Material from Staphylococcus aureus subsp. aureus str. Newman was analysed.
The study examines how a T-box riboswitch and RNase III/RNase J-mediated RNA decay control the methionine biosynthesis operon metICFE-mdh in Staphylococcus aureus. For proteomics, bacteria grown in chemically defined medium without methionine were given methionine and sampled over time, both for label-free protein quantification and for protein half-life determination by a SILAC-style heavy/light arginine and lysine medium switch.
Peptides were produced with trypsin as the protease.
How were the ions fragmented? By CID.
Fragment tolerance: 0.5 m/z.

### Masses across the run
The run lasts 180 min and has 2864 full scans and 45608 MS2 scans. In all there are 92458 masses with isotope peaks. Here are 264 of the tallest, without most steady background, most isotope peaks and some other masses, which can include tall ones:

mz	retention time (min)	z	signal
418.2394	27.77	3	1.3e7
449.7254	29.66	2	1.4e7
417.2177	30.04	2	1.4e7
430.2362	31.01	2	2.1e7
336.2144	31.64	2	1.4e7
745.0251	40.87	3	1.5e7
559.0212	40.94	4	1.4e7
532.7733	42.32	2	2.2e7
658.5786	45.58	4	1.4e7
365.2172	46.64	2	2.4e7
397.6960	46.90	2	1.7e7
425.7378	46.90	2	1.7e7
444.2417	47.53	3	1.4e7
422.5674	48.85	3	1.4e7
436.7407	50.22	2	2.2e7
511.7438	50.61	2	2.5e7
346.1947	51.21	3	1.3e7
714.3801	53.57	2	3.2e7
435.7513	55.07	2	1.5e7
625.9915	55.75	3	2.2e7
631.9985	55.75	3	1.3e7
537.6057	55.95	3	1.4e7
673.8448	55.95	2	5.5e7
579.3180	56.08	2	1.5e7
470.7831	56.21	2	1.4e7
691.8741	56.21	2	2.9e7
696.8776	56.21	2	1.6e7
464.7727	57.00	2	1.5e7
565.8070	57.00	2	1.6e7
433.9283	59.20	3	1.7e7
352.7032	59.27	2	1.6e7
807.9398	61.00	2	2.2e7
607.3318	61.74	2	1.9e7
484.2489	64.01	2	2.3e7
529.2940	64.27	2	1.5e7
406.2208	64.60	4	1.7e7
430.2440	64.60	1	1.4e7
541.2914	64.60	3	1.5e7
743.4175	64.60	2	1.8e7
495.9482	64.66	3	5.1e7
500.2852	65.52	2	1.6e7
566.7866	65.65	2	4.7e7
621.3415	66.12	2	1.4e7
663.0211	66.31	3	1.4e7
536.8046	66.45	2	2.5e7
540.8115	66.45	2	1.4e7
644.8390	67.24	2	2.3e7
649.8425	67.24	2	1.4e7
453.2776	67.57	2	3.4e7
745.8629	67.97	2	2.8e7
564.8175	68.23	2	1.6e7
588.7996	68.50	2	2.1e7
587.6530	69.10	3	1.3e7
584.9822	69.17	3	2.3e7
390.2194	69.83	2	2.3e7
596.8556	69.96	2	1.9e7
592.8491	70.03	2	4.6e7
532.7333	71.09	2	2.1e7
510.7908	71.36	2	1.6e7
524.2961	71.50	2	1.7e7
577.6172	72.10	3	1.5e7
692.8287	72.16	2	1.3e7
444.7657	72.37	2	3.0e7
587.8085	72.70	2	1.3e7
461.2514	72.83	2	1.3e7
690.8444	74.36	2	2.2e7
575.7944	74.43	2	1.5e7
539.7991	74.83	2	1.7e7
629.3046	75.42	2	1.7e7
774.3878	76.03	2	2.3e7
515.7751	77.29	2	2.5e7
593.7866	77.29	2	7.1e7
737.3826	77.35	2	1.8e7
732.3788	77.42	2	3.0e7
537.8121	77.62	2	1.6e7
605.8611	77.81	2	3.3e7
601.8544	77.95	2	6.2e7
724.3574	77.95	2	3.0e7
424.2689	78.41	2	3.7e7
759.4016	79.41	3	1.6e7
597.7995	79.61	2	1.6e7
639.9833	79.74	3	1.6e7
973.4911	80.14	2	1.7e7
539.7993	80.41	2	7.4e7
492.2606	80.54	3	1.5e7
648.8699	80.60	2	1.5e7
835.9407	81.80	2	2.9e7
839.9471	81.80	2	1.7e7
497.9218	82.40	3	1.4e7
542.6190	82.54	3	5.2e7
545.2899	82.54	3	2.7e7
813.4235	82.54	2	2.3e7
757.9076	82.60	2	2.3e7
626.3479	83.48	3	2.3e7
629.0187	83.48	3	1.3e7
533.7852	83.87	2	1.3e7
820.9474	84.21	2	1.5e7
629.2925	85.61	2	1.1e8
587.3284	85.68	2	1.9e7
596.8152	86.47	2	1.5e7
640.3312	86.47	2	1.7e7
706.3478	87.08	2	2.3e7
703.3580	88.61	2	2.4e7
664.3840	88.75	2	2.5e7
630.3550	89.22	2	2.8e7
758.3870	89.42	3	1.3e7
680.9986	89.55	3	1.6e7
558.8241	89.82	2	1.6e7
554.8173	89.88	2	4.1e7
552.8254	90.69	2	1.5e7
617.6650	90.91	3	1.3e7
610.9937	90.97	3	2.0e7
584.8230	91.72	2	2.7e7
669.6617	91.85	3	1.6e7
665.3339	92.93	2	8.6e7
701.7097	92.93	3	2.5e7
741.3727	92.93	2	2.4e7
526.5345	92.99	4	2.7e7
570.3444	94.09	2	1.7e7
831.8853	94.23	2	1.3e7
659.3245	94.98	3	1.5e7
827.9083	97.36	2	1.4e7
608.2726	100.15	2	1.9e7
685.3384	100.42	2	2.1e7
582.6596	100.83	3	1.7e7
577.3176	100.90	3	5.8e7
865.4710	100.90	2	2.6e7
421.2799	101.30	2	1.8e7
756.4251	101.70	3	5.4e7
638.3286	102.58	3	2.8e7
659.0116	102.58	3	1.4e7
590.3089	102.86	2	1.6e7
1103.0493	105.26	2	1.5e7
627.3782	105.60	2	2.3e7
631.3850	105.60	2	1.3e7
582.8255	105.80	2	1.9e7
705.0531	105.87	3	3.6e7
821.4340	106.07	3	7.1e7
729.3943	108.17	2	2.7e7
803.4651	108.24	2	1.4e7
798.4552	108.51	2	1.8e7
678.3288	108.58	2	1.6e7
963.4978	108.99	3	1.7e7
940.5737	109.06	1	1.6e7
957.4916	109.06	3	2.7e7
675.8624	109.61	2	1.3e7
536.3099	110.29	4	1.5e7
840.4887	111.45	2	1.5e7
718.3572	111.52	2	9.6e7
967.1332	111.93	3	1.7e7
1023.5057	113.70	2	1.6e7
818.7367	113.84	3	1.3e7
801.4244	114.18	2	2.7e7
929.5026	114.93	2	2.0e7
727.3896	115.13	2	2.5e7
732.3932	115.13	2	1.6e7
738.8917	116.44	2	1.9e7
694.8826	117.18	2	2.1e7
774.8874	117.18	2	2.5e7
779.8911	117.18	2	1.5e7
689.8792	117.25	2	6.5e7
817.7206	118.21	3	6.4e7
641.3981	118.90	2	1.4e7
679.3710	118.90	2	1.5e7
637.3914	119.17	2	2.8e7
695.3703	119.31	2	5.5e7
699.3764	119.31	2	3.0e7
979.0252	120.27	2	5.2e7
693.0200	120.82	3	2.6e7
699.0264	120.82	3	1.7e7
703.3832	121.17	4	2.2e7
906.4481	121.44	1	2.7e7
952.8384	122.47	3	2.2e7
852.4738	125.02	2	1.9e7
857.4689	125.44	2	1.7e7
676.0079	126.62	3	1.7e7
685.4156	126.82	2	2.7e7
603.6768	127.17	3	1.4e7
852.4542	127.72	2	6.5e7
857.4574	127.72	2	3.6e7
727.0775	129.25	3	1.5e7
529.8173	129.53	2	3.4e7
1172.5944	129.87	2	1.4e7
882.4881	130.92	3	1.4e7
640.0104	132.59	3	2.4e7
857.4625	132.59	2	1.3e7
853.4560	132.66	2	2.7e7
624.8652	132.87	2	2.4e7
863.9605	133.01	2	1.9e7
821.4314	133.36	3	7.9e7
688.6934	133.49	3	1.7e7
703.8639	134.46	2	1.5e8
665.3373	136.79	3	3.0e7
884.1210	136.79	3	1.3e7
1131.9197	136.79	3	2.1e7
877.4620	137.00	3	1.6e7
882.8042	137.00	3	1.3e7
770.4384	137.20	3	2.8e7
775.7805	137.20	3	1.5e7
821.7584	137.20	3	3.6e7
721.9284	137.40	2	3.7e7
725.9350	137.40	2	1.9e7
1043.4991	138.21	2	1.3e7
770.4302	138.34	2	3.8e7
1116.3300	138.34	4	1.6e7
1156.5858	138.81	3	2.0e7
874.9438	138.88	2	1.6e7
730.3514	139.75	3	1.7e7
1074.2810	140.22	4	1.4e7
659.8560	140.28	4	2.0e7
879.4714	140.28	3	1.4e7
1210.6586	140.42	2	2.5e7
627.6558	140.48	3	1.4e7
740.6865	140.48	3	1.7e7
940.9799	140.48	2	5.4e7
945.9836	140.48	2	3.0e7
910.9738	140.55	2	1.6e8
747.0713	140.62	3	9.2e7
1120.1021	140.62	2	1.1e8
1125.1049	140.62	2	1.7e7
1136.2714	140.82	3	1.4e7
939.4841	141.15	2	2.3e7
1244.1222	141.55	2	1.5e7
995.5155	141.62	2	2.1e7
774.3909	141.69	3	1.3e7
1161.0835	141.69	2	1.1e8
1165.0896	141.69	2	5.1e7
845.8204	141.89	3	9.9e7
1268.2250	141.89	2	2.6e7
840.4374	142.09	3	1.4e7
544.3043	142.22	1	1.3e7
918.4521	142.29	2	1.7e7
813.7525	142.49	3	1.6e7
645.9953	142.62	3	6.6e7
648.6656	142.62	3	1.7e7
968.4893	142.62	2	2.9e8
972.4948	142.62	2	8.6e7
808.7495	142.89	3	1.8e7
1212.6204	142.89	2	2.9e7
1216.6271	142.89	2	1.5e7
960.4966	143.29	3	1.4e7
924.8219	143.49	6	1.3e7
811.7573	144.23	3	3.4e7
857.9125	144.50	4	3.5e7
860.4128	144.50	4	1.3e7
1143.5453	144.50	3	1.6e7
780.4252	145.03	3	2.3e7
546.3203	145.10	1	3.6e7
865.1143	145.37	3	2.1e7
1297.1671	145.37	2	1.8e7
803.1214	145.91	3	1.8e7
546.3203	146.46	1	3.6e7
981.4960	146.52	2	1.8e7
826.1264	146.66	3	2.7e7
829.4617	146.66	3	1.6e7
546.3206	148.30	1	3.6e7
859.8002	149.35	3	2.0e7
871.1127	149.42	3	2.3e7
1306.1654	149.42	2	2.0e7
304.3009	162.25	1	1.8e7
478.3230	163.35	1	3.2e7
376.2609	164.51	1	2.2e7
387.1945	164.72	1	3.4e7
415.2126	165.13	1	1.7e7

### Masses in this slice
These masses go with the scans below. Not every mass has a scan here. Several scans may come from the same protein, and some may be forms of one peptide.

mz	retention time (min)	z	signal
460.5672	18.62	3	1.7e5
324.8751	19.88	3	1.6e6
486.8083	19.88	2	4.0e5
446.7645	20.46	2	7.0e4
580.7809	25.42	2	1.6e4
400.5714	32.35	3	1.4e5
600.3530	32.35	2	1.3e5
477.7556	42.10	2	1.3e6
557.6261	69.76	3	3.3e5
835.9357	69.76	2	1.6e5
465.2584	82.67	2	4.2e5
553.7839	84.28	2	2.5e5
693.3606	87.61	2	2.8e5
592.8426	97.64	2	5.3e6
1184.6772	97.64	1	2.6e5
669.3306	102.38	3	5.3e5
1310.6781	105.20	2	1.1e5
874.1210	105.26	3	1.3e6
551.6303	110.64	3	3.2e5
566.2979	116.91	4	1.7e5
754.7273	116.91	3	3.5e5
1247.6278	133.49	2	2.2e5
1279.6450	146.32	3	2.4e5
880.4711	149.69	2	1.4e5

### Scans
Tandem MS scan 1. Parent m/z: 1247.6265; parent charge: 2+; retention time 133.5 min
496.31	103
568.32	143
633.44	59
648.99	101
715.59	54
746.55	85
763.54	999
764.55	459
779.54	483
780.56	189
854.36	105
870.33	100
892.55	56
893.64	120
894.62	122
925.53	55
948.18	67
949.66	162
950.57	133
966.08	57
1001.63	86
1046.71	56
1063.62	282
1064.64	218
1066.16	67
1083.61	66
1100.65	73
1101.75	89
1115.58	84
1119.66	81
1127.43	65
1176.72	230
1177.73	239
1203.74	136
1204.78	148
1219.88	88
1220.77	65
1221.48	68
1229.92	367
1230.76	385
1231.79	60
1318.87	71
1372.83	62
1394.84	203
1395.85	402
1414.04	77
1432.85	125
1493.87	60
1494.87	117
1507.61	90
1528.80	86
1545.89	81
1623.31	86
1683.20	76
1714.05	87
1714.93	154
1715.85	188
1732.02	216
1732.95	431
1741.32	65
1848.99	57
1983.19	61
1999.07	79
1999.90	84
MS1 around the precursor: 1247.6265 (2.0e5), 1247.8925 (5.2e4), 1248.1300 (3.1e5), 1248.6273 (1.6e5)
Candidates:
1. TVIADDSGLEVFALNGEPGIYSAR (probable)
Explained peaks: [(496.31, "y_4"), (746.55, "y_7-NH3"), (763.54, "y_7"), (764.55, "y_7 M+1"), (892.55, "y_8"), (949.66, "y_9"), (1001.63, "b_10"), (1063.62, "y_10"), (1064.64, "y_10 M+1"), (1083.61, "b_11-NH3"), (1100.65, "b_11"), (1176.72, "y_11"), (1230.76, "y_12-NH3"), (1231.79, "y_12-NH3 M+1"), (1318.87, "b_13"), (1394.84, "y_13"), (1493.87, "y_14"), (1528.80, "b_15-NH3"), (1545.89, "b_15"), (1714.05, "b_17-H2O"), (1714.93, "b_17-NH3"), (1715.85, "b_17-NH3 M+1"), (1732.02, "b_17"), (1999.07, "b_20"), (1999.90, "b_20 M+1")]

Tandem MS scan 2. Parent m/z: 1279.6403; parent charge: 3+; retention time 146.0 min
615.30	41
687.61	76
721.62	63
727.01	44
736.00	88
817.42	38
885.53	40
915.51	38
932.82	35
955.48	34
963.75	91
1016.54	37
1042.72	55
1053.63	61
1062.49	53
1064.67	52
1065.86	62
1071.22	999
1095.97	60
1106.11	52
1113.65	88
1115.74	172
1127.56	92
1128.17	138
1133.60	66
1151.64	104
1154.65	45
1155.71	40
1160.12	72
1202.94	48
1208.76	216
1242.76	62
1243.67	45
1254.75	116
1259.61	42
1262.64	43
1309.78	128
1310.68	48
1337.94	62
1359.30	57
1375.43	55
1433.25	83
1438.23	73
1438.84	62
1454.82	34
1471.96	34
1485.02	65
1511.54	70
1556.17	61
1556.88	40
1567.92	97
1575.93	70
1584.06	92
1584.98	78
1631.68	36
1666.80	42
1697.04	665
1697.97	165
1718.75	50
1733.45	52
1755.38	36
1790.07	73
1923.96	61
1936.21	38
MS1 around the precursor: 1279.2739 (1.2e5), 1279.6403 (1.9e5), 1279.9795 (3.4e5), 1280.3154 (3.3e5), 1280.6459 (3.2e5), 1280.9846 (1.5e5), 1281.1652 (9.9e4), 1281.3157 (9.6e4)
Candidates:
1. VIFPDYHVIGISELIPDFDVEETGSTFEENAILK (probable)
Explained peaks: [(687.61, "y_6"), (736.00, "b_13 2+"), (963.75, "y_8"), (1064.67, "y_9"), (1071.22, "y_19 2+"), (1113.65, "a_10"), (1127.56, "y_20 2+"), (1133.60, "y_10-H2O"), (1151.64, "y_10"), (1208.76, "y_11"), (1254.75, "b_11"), (1309.78, "y_12"), (1310.68, "y_12 M+1"), (1438.84, "y_13"), (1511.54, "b_27 2+"), (1567.92, "y_14"), (1575.93, "b_28 2+"), (1584.06, "b_14"), (1584.98, "b_14 M+1"), (1666.80, "y_15"), (1697.04, "b_15"), (1697.97, "b_15 M+1")]

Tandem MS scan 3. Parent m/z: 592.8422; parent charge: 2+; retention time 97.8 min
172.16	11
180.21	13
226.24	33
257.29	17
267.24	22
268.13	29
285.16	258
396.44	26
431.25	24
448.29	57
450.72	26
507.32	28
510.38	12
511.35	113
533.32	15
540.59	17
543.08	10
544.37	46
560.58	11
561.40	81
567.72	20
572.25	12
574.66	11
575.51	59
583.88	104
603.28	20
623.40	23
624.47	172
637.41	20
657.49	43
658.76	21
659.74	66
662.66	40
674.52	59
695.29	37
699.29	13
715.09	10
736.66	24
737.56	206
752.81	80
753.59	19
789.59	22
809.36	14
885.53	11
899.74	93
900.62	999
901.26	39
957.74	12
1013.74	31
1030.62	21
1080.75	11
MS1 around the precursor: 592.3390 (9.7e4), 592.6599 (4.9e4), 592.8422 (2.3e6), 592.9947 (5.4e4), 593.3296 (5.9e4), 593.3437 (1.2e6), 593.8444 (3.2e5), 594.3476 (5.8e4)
Candidates:
1. NGIYIIDLQK(+8.01) (secure)
Explained peaks: [(172.16, "b_2"), (257.29, "a_3"), (267.24, "b_3-H2O"), (268.13, "b_3-NH3"), (285.16, "b_3"), (396.44, "y_3"), (431.25, "b_4-NH3"), (448.29, "b_4"), (507.32, "y_8 2+"), (511.35, "y_4"), (544.37, "b_5-NH3"), (561.40, "b_5"), (583.88, "precursor-H2O 2+"), (624.47, "y_5"), (657.49, "b_6-NH3"), (674.52, "b_6"), (737.56, "y_6"), (789.59, "b_7"), (900.62, "y_7"), (1013.74, "y_8"), (1030.62, "b_9")]

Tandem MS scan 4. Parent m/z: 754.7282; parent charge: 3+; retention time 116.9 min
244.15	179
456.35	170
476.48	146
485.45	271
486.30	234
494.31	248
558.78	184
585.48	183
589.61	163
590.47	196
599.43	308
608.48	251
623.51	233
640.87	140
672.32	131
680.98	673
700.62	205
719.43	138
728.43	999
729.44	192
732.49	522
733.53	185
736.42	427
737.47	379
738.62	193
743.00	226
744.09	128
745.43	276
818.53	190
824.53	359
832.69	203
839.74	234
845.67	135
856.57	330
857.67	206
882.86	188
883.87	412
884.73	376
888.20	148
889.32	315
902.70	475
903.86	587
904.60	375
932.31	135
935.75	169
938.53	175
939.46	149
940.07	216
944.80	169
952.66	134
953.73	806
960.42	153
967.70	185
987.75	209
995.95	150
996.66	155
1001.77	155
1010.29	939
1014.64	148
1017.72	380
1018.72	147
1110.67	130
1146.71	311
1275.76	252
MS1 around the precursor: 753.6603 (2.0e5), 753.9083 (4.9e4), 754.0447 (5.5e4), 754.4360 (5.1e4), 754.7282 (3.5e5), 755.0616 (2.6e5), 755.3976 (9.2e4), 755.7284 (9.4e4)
Candidates:
1. RISEIEKMEEDGLFEVLPK (secure)
Explained peaks: [(244.15, "y_2"), (456.35, "y_4"), (494.31, "b_8 2+"), (558.78, "b_9 2+"), (585.48, "y_5"), (599.43, "b_5"), (623.51, "b_10 2+"), (680.98, "b_11 2+"), (728.43, "b_6"), (729.44, "b_6 M+1"), (732.49, "y_6"), (733.53, "y_6 M+1"), (832.69, "y_14 2+"), (839.74, "b_14 2+"), (845.67, "y_7"), (856.57, "b_7"), (857.67, "b_7 M+1"), (889.32, "y_15 2+"), (902.70, "y_8"), (903.86, "b_15 2+"), (953.73, "y_16 2+ or b_16 2+"), (1010.29, "b_17 2+"), (1017.72, "y_9"), (1018.72, "y_9 M+1"), (1146.71, "y_10"), (1275.76, "y_11")]

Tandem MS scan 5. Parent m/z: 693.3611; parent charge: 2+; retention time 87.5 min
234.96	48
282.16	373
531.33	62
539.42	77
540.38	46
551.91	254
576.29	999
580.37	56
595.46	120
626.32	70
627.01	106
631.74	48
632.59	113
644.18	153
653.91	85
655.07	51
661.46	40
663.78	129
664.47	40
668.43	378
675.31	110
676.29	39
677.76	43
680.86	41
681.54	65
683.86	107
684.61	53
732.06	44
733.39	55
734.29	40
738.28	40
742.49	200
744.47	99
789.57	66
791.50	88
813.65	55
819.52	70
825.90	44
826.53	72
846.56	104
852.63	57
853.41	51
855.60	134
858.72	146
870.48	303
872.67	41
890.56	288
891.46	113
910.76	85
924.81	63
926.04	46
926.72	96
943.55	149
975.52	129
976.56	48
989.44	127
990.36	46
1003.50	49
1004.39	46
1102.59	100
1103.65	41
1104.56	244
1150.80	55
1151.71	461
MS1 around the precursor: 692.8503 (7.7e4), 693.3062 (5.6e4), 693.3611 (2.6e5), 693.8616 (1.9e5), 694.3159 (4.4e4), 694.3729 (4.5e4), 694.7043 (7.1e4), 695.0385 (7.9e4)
Candidates:
1. SM(+15.99)PQALFVVDPR(+10.01) (secure)
Explained peaks: [(234.96, "b_2"), (282.16, "y_2"), (531.33, "b_5"), (576.29, "y_10 2+"), (595.46, "y_5"), (626.32, "b_6-H2O"), (644.18, "b_6"), (684.61, "precursor-H2O 2+"), (742.49, "y_6"), (791.50, "b_7"), (855.60, "y_7"), (890.56, "b_8"), (891.46, "b_8 M+1"), (926.72, "y_8"), (989.44, "b_9"), (990.36, "b_9 M+1"), (1104.56, "b_10"), (1151.71, "y_10")]

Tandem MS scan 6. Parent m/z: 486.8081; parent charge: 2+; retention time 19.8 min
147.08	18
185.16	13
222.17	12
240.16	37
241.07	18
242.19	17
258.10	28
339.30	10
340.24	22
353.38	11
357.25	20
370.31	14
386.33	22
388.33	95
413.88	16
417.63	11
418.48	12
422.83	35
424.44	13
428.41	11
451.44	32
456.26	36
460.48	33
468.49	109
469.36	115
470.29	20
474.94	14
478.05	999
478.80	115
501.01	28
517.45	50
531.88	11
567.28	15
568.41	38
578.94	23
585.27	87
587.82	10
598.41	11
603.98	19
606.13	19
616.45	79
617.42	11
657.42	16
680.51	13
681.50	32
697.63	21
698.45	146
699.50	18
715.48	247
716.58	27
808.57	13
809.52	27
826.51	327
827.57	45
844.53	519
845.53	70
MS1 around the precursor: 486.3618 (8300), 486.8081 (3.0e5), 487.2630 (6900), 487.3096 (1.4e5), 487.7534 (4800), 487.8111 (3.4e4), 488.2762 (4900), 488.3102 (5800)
Candidates:
1. KEVVELKK (secure)
Explained peaks: [(240.16, "b_2-H2O"), (340.24, "b_3-NH3"), (388.33, "y_3"), (422.83, "y_7 2+"), (456.26, "b_4"), (478.05, "precursor-H2O 2+"), (517.45, "y_4"), (568.41, "b_5-NH3"), (585.27, "b_5"), (616.45, "y_5"), (617.42, "y_5 M+1"), (681.50, "b_6-NH3"), (698.45, "b_6"), (699.50, "b_6 M+1"), (715.48, "y_6"), (716.58, "y_6 M+1"), (809.52, "b_7-NH3"), (826.51, "b_7"), (844.53, "y_7"), (845.53, "y_7 M+1")]

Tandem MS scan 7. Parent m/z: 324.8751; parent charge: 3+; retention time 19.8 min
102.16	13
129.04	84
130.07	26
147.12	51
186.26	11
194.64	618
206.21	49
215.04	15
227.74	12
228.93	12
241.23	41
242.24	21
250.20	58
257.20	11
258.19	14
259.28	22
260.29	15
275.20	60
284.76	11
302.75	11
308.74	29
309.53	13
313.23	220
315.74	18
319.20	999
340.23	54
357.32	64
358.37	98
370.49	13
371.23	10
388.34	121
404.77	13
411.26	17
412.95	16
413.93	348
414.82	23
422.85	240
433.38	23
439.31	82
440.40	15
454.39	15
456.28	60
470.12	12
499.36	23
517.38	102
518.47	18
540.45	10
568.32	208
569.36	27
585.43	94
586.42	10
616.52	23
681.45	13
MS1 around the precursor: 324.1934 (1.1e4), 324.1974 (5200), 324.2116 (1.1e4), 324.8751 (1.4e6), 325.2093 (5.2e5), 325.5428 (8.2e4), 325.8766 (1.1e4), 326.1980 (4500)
The same neutral mass as scan 6, in a different charge state and at about the same time. Recurring here: that scan's b_4, b_5, y_3, y_4, y_5 and y_7 2+.
Candidates:
1. KEVVELKK (secure)
Explained peaks: [(147.12, "y_1"), (194.64, "y_3 2+"), (241.23, "b_2-NH3"), (250.20, "y_4-H2O 2+"), (259.28, "y_4 2+"), (275.20, "y_2"), (308.74, "y_5 2+"), (319.20, "precursor-H2O 3+"), (340.23, "b_3-NH3"), (357.32, "b_3"), (358.37, "y_6 2+"), (388.34, "y_3"), (413.93, "b_7 2+"), (422.85, "y_7 2+"), (439.31, "b_4-NH3"), (440.40, "b_4-NH3 M+1"), (456.28, "b_4"), (499.36, "y_4-H2O"), (517.38, "y_4"), (518.47, "y_4 M+1"), (568.32, "b_5-NH3"), (569.36, "b_5-NH3 M+1"), (585.43, "b_5"), (586.42, "b_5 M+1"), (616.52, "y_5")]

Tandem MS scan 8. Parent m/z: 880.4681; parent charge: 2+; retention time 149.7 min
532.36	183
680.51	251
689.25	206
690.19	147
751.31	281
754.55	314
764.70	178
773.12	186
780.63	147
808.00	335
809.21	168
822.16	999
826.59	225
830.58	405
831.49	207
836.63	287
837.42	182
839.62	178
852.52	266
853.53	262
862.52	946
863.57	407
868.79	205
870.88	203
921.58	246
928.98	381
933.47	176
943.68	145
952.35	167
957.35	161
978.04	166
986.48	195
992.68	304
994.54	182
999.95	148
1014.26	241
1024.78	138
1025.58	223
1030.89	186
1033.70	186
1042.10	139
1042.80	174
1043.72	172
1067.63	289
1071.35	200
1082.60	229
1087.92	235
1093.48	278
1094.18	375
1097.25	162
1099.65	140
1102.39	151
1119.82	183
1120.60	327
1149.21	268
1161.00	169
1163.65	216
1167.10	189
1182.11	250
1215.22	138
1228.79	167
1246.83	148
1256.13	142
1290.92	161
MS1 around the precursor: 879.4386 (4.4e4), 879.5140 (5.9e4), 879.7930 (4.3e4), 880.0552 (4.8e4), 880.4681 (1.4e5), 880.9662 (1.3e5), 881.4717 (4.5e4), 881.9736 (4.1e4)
Candidates:
1. NAIN(+0.98)LLQAFLEGDKNV (uncertain)
2. N(+0.98)AINLLQAFLEGDKNV (outside chance)
Explained peaks under the best match: [(532.36, "y_5"), (822.16, "b_15 2+"), (839.62, "b_8"), (921.58, "y_8"), (986.48, "b_9"), (992.68, "y_9"), (1082.60, "b_10-NH3"), (1099.65, "b_10"), (1120.60, "y_10"), (1228.79, "b_11")]

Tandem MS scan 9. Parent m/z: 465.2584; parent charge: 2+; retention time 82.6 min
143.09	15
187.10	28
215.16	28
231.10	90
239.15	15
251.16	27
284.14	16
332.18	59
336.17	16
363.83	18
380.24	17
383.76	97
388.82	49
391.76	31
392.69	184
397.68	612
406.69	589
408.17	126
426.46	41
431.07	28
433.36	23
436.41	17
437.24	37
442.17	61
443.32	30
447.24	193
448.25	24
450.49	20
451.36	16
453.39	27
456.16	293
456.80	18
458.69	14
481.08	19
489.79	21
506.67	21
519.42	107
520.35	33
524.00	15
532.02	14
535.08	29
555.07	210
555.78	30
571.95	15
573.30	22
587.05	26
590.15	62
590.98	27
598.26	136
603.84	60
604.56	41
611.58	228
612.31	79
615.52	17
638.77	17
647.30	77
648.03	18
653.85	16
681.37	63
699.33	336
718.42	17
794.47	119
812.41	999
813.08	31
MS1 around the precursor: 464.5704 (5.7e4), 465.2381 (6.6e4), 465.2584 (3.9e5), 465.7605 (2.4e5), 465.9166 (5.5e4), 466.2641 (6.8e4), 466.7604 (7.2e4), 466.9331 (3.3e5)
Candidates:
1. LHEAFTLV (probable)
Explained peaks: [(231.10, "y_2"), (251.16, "b_2"), (332.18, "y_3"), (397.68, "b_7-H2O 2+"), (406.69, "b_7 2+"), (456.16, "precursor-H2O 2+"), (598.26, "b_5"), (681.37, "b_6-H2O"), (699.33, "b_6"), (794.47, "b_7-H2O"), (812.41, "b_7")]

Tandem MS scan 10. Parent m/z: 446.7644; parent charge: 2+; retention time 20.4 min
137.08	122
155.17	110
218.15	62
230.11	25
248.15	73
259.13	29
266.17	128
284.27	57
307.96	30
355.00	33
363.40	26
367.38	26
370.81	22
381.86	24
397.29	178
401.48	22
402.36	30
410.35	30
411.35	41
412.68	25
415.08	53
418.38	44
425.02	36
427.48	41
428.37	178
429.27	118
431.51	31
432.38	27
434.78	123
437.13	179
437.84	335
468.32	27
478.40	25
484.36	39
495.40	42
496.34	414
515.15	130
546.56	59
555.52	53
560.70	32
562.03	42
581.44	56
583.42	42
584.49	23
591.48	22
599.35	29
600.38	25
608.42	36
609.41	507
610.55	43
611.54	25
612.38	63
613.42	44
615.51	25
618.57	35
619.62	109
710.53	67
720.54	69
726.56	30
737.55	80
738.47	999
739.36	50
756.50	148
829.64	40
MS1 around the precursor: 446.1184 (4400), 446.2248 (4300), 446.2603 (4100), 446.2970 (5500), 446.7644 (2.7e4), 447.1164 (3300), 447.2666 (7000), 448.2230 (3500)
Candidates:
1. R(+10.01)ISEIEK(+8.01) (secure)
Explained peaks: [(137.08, "y_1-H2O"), (155.17, "y_1"), (266.17, "y_2-H2O"), (284.27, "y_2"), (367.38, "b_3"), (397.29, "y_3"), (437.84, "precursor-H2O 2+"), (468.32, "a_4"), (478.40, "b_4-H2O"), (496.34, "b_4"), (581.44, "a_5"), (591.48, "b_5-H2O"), (609.41, "b_5"), (610.55, "b_5 M+1"), (726.56, "y_6"), (738.47, "b_6"), (739.36, "b_6 M+1")]

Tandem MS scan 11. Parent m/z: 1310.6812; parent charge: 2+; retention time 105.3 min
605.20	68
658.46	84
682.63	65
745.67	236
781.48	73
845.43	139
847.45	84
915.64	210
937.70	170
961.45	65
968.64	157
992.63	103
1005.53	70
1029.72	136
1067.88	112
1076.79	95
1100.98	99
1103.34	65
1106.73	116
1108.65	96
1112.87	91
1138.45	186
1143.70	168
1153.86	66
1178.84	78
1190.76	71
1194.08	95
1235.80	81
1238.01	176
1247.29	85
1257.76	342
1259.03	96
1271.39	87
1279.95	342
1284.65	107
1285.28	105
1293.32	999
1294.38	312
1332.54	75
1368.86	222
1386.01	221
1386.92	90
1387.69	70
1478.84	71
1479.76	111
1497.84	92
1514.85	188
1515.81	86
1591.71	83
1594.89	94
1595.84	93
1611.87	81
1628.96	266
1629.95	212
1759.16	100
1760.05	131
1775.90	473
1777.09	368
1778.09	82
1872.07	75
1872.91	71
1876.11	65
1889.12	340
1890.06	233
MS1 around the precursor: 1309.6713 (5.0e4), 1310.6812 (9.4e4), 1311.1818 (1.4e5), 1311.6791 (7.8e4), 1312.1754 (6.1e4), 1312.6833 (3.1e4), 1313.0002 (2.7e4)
Candidates:
1. KPTQNYIFNEQNNNGLSSLIIGR (secure)
Explained peaks: [(658.46, "y_6"), (682.63, "b_11 2+"), (745.67, "y_7"), (845.43, "b_7"), (915.64, "y_9"), (992.63, "b_8"), (1029.72, "y_10"), (1106.73, "b_9"), (1143.70, "y_11"), (1235.80, "b_10"), (1257.76, "y_12"), (1368.86, "y_13-NH3"), (1497.84, "y_14-NH3"), (1514.85, "y_14"), (1515.81, "y_14 M+1"), (1591.71, "b_13"), (1611.87, "y_15-NH3"), (1628.96, "y_15"), (1629.95, "y_15 M+1"), (1775.90, "y_16"), (1777.09, "y_16 M+1"), (1872.07, "y_17-NH3"), (1872.91, "y_17-NH3 M+1"), (1876.11, "b_16"), (1889.12, "y_17"), (1890.06, "y_17 M+1")]

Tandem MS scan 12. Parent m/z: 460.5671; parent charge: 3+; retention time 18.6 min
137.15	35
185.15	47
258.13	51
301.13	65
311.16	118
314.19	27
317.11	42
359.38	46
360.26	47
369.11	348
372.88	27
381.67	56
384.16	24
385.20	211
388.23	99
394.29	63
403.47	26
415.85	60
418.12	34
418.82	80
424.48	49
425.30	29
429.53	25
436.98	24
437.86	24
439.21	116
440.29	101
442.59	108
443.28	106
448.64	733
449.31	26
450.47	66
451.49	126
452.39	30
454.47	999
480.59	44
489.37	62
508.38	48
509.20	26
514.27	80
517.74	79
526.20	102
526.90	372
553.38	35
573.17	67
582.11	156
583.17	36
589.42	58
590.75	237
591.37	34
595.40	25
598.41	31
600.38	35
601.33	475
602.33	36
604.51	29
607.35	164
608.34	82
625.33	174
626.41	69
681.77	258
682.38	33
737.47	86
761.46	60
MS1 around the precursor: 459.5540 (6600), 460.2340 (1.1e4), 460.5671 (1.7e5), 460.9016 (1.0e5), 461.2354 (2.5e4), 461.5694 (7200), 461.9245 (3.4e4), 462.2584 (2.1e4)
Candidates:
1. QAQESVK(+8.01)SEAER(+10.01) (secure)
Explained peaks: [(185.15, "y_1"), (311.16, "b_3-NH3"), (314.19, "y_2"), (369.11, "y_6 2+"), (385.20, "y_3"), (418.82, "y_7 2+"), (439.21, "b_4-H2O"), (454.47, "precursor-H2O 3+"), (514.27, "y_4"), (526.20, "b_5-H2O"), (526.90, "y_9 2+"), (590.75, "y_10 2+"), (598.41, "b_11 2+"), (601.33, "y_5"), (602.33, "y_5 M+1"), (625.33, "b_6-H2O"), (737.47, "y_6")]

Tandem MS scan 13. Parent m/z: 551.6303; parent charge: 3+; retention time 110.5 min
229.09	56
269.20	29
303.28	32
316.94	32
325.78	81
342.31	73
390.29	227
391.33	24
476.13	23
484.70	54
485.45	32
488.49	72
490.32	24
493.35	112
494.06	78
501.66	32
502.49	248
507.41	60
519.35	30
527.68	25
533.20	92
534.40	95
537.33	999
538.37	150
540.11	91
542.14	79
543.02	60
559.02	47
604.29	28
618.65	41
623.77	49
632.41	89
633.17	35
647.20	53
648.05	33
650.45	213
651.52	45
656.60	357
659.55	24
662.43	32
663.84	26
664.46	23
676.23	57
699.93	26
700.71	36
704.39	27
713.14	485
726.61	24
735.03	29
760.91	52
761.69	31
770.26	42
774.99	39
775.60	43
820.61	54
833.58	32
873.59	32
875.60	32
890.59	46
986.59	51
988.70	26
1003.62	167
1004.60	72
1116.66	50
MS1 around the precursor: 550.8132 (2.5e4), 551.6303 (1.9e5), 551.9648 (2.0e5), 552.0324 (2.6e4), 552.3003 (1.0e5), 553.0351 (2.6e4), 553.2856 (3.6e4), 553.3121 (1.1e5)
Candidates:
1. NNIDKTFGLIFSQR (secure)
Explained peaks: [(229.09, "b_2"), (303.28, "y_2"), (325.78, "y_5 2+"), (342.31, "b_3"), (390.29, "y_3"), (391.33, "y_3 M+1"), (493.35, "b_9-H2O 2+"), (502.49, "b_9 2+"), (519.35, "y_4-H2O"), (537.33, "y_4"), (538.37, "y_4 M+1"), (559.02, "b_10 2+"), (632.41, "b_11 2+ or y_5-H2O"), (650.45, "y_5"), (651.52, "y_5 M+1"), (656.60, "y_11 2+"), (713.14, "y_12 2+"), (820.61, "y_7"), (833.58, "b_7"), (890.59, "b_8"), (986.59, "b_9-NH3"), (1003.62, "b_9"), (1004.60, "b_9 M+1"), (1116.66, "b_10")]

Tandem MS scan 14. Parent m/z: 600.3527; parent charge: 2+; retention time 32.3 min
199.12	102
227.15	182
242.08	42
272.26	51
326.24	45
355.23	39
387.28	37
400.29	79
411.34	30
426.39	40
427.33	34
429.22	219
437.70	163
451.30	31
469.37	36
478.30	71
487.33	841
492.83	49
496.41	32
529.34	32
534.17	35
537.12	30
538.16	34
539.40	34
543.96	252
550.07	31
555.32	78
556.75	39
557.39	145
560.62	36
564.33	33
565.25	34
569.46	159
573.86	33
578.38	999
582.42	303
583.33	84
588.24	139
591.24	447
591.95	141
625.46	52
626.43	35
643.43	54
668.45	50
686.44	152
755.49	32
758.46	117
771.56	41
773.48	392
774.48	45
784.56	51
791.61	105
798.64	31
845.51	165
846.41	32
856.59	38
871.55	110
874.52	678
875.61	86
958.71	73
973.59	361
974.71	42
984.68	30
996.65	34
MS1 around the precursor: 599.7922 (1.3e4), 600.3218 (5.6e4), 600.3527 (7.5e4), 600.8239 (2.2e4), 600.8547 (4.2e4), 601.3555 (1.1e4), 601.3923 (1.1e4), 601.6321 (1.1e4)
Candidates:
1. LLVTSEKPGAGK (secure)
Explained peaks: [(199.12, "a_2"), (227.15, "b_2"), (326.24, "b_3"), (387.28, "y_8 2+"), (411.34, "y_5-H2O"), (427.33, "b_4"), (429.22, "y_5"), (437.70, "y_9 2+"), (487.33, "y_10 2+"), (496.41, "b_5-H2O"), (539.40, "y_6-H2O"), (543.96, "y_11 2+"), (557.39, "y_6"), (591.24, "precursor-H2O 2+"), (625.46, "b_6-H2O"), (643.43, "b_6"), (668.45, "y_7-H2O"), (686.44, "y_7"), (755.49, "y_8-H2O"), (771.56, "b_7"), (773.48, "y_8"), (774.48, "y_8 M+1"), (856.59, "y_9-H2O"), (874.52, "y_9"), (875.61, "y_9 M+1"), (973.59, "y_10"), (974.71, "y_10 M+1"), (996.65, "b_10")]

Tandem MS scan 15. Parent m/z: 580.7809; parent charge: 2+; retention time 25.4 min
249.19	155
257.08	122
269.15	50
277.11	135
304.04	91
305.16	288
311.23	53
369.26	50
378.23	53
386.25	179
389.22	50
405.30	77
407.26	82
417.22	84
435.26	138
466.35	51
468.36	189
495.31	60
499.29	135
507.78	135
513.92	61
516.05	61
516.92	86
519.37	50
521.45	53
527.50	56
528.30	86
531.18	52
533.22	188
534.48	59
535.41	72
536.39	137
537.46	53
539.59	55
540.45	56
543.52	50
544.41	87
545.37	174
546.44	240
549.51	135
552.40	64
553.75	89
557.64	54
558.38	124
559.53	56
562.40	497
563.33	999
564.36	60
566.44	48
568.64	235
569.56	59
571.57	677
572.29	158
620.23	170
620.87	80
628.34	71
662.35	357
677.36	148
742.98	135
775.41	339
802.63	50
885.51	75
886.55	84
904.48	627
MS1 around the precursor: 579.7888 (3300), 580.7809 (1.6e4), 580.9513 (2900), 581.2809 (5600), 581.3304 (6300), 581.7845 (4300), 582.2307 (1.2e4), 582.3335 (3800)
Candidates:
1. (+57.02)-AQEIEQETR (favoured)
Explained peaks: [(257.08, "b_2"), (369.26, "b_3-NH3"), (386.25, "b_3"), (405.30, "y_3"), (499.29, "b_4"), (516.92, "y_8 2+"), (533.22, "y_4"), (571.57, "precursor-H2O 2+"), (628.34, "b_5"), (662.35, "y_5"), (775.41, "y_6"), (885.51, "b_7"), (904.48, "y_7")]

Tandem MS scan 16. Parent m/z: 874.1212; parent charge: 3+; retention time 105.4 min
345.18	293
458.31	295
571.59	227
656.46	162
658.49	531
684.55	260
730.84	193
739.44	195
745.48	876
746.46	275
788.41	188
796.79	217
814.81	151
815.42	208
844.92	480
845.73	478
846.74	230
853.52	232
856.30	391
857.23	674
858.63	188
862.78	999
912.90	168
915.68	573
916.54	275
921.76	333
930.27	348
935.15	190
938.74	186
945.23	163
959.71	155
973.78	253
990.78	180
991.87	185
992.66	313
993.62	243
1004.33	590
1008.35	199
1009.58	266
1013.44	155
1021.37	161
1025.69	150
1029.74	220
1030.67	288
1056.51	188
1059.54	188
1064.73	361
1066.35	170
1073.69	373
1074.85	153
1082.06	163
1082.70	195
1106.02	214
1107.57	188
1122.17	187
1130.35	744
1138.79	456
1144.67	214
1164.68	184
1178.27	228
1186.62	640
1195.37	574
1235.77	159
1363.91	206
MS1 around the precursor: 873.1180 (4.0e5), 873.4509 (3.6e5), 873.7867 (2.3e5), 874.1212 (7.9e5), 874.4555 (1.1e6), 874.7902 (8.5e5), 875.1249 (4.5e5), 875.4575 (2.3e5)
Same neutral mass as scan 11, in a different charge state and at about the same time. Recurring here: that scan's b_8, b_10, y_6, y_7, y_9 and y_10.
Candidates:
1. KPTQNYIFNEQNNNGLSSLIIGR (secure)
Explained peaks: [(345.18, "y_3"), (458.31, "y_4"), (571.59, "y_5"), (658.49, "y_6"), (739.44, "b_12 2+"), (745.48, "y_7"), (746.46, "y_7 M+1"), (796.79, "b_13 2+"), (853.52, "b_14 2+"), (858.63, "y_8"), (915.68, "y_9"), (916.54, "y_9 M+1"), (938.74, "b_16 2+"), (945.23, "y_17 2+"), (992.66, "b_8"), (993.62, "b_8 M+1"), (1025.69, "b_18 2+"), (1029.74, "y_10"), (1082.06, "b_19 2+"), (1138.79, "b_20 2+"), (1195.37, "b_21 2+"), (1235.77, "b_10"), (1363.91, "b_11")]

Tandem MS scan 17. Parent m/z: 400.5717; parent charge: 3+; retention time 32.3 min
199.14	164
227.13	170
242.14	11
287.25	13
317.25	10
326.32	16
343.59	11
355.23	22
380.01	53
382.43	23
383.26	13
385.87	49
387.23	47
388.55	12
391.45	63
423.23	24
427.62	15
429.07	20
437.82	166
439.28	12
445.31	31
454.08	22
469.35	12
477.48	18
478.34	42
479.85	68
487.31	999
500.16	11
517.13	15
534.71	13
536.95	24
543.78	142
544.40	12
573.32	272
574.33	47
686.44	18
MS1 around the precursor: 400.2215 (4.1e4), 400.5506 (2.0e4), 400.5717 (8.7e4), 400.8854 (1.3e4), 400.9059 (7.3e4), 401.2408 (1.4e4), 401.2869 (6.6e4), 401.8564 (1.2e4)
The same neutral mass as scan 14, in a different charge state and at about the same time. The peaks in common include scan 14's b_2, y_8 2+, y_9 2+, y_10 2+ and y_11 2+.
Candidates:
1. LLVTSEKPGAGK (secure)
Explained peaks: [(199.14, "a_2"), (227.13, "b_2"), (387.23, "y_8 2+"), (437.82, "y_9 2+"), (478.34, "y_10-H2O 2+"), (487.31, "y_10 2+"), (543.78, "y_11 2+")]

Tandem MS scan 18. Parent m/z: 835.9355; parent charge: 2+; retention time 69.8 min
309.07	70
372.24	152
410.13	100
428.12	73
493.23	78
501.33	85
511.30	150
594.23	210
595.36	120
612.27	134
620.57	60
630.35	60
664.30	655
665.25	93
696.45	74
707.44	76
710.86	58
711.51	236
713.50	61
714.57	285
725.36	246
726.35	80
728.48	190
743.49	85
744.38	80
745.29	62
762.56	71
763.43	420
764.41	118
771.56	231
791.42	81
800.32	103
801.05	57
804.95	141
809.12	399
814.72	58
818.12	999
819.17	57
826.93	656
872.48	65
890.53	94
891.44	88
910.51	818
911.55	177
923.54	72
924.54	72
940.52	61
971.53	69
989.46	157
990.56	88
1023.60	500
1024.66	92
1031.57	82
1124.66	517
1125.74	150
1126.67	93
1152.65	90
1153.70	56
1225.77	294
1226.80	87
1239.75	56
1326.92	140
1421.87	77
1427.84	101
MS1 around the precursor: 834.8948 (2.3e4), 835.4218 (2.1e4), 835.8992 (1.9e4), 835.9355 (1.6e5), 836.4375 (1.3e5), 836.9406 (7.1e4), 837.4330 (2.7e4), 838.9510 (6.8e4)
Candidates:
1. ENTTTTLFVYEKPK (secure)
Explained peaks: [(372.24, "y_3"), (428.12, "b_4-H2O"), (501.33, "y_4"), (630.35, "b_6-H2O"), (664.30, "y_5"), (665.25, "y_5 M+1"), (714.57, "y_12 2+ or b_12 2+"), (762.56, "y_13-H2O 2+"), (763.43, "y_6"), (764.41, "y_6 M+1"), (771.56, "y_13 2+"), (826.93, "precursor-H2O 2+"), (890.53, "b_8-H2O"), (910.51, "y_7"), (911.55, "y_7 M+1"), (989.46, "b_9-H2O"), (990.56, "b_9-H2O M+1"), (1023.60, "y_8"), (1024.66, "y_8 M+1"), (1124.66, "y_9"), (1125.74, "y_9 M+1"), (1152.65, "b_10-H2O"), (1225.77, "y_10"), (1226.80, "y_10 M+1"), (1427.84, "y_12")]

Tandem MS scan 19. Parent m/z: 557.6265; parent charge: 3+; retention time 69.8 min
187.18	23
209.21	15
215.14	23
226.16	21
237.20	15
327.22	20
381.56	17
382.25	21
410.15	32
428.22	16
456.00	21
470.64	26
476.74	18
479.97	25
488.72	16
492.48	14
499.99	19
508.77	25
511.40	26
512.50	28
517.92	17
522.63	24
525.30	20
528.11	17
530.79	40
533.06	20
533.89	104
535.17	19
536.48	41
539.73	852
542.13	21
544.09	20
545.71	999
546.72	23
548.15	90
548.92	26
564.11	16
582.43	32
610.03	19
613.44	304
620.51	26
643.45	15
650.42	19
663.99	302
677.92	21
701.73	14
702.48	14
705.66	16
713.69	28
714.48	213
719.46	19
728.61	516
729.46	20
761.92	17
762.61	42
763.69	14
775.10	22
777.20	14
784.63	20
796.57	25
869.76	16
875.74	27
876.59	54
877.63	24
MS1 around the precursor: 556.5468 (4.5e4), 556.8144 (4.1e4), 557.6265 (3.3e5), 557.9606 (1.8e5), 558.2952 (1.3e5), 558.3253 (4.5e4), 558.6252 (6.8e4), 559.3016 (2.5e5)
Candidates:
1. ENTTTTLFVYEKPK (secure)
Explained peaks: [(456.00, "y_7 2+"), (512.50, "y_8 2+"), (613.44, "y_10 2+"), (663.99, "y_11 2+"), (714.48, "b_12 2+ or y_12 2+")]

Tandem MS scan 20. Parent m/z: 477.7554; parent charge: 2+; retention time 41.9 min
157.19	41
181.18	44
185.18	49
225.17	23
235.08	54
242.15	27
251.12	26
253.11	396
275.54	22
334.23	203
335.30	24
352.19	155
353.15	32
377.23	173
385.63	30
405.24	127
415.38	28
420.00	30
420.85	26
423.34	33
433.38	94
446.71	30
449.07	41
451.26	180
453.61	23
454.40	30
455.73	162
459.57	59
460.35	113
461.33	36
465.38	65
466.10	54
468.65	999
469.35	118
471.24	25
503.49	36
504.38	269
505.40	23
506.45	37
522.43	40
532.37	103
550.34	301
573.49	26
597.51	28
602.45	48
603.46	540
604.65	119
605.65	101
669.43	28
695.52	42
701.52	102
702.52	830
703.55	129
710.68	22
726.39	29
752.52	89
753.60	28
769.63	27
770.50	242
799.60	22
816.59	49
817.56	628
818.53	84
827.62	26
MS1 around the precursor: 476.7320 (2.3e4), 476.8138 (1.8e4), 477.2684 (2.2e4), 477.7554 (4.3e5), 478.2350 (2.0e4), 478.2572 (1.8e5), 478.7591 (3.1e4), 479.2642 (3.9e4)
Candidates:
1. HDVVAFTR(+10.01) (secure)
Explained peaks: [(185.18, "y_1"), (225.17, "a_2"), (235.08, "b_2-H2O"), (253.11, "b_2"), (334.23, "b_3-H2O"), (352.19, "b_3"), (353.15, "b_3 M+1"), (415.38, "y_3-H2O"), (423.34, "a_4"), (433.38, "y_3"), (451.26, "b_4"), (468.65, "precursor-H2O 2+"), (504.38, "y_4"), (505.40, "y_4 M+1"), (522.43, "b_5"), (603.46, "y_5"), (604.65, "y_5 M+1"), (669.43, "b_6"), (702.52, "y_6"), (703.55, "y_6 M+1"), (752.52, "b_7-H2O"), (753.60, "b_7-H2O M+1"), (770.50, "b_7"), (799.60, "y_7-H2O"), (817.56, "y_7"), (818.53, "y_7 M+1")]

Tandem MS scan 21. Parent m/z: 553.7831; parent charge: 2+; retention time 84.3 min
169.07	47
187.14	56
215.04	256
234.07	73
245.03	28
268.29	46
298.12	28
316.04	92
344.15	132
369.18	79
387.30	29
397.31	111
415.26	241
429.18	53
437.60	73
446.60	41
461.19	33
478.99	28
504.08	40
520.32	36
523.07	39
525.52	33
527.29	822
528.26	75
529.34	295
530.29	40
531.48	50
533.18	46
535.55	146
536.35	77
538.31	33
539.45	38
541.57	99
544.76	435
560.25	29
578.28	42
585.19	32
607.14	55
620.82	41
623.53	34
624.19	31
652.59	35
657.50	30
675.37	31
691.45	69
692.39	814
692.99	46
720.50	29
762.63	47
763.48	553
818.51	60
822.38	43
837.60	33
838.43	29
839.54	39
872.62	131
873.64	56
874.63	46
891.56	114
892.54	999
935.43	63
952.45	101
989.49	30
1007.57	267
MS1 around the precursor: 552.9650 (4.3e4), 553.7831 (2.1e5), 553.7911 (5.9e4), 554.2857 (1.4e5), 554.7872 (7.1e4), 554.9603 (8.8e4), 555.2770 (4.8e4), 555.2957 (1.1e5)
Candidates:
1. VDEAYNFLK(+8.01) (secure)
Explained peaks: [(187.14, "a_2"), (215.04, "b_2"), (268.29, "y_2"), (316.04, "a_3"), (344.15, "b_3"), (397.31, "y_3-H2O"), (415.26, "y_3"), (529.34, "y_4"), (530.29, "y_4 M+1"), (544.76, "precursor-H2O 2+"), (560.25, "b_5-H2O"), (578.28, "b_5"), (692.39, "y_5"), (763.48, "y_6"), (822.38, "b_7-NH3"), (892.54, "y_7"), (935.43, "b_8-NH3"), (952.45, "b_8"), (989.49, "y_8-H2O"), (1007.57, "y_8")]

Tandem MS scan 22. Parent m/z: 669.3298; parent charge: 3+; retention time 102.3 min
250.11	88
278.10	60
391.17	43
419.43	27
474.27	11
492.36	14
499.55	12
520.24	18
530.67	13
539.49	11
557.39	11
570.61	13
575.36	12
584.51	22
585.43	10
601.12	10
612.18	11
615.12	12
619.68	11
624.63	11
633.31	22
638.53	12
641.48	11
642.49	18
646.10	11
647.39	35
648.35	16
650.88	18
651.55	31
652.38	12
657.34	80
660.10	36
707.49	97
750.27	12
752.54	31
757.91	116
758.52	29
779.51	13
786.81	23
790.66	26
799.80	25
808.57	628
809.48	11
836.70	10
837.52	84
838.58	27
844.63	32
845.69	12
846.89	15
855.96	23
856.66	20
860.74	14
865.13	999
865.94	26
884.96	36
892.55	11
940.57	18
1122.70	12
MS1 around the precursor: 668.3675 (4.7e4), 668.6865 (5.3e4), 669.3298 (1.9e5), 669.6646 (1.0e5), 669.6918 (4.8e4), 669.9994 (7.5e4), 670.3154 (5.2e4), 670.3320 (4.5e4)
Candidates:
1. (+57.02)-GYITTAYENVPLWHER (outside chance)
Explained peaks: [(250.11, "a_2"), (278.10, "b_2"), (391.17, "b_3"), (419.43, "y_6 2+"), (707.49, "y_11 2+"), (757.91, "y_12 2+"), (808.57, "y_13 2+"), (837.52, "y_6"), (838.58, "y_6 M+1"), (855.96, "y_14-H2O 2+"), (865.13, "y_14 2+")]

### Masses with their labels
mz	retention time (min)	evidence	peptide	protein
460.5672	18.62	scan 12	QAQESVK(+8.01)SEAER(+10.01)	rpsB
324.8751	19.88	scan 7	KEVVELKK	rpsB
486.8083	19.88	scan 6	KEVVELKK	rpsB
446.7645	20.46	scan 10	R(+10.01)ISEIEK(+8.01)	rpsB
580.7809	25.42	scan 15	(+57.02)-AQEIEQETR (uncertain)	purB, if the peptide is right
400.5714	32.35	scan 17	LLVTSEKPGAGK	capB
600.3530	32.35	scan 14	LLVTSEKPGAGK	capB
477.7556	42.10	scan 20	HDVVAFTR(+10.01)	purB
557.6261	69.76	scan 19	ENTTTTLFVYEKPK	capB
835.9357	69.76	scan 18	ENTTTTLFVYEKPK	capB
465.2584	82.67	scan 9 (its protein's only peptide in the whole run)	LHEAFTLV	NWMN_0977 (rests on one peptide)
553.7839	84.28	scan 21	VDEAYNFLK(+8.01)	rpsB
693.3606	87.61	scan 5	SM(+15.99)PQALFVVDPR(+10.01)	rpsB
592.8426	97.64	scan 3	NGIYIIDLQK(+8.01)	rpsB
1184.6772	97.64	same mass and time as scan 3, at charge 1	NGIYIIDLQK(+8.01)	rpsB
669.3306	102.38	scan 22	(+57.02)-GYITTAYENVPLWHER (only a guess)	purB, if the peptide is right
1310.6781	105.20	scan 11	KPTQNYIFNEQNNNGLSSLIIGR	capB
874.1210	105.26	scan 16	KPTQNYIFNEQNNNGLSSLIIGR	capB
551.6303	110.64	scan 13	NNIDKTFGLIFSQR	purB
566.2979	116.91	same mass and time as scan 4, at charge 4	RISEIEKMEEDGLFEVLPK	rpsB
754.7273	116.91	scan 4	RISEIEKMEEDGLFEVLPK	rpsB
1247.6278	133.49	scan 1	TVIADDSGLEVFALNGEPGIYSAR	SAV1152
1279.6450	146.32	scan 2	VIFPDYHVIGISELIPDFDVEETGSTFEENAILK	SAV1152
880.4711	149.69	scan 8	NAIN(+0.98)LLQAFLEGDKNV (site uncertain)	a variant or close relative of SAV1152

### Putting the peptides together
- Scans 1, 2 and 8: 3 peptides of dITP/XTP pyrophosphatase (SAV1152, P64309) or of its close relatives.
- Scans 3, 4, 5, 6, 7, 10, 12 and 21: 7 peptides of Small ribosomal subunit protein uS2 (rpsB, A6QGF6). These scans cover residues 36-45, 50-58, 75-86, 113-139 and 156-167 of its 255 residues.
- Scans 11, 14, 16, 17, 18 and 19: 3 peptides of non-specific protein-tyrosine kinase (capB, A0A0H3K5M2). These scans cover residues 8-21, 47-58 and 85-107 of its 231 residues.
- Scans 13 and 20: 2 peptides of Adenylosuccinate lyase (purB, Q99SX9). These scans cover residues 68-75 and 343-356 of its 431 residues. Scans 15 and 22 may belong here too.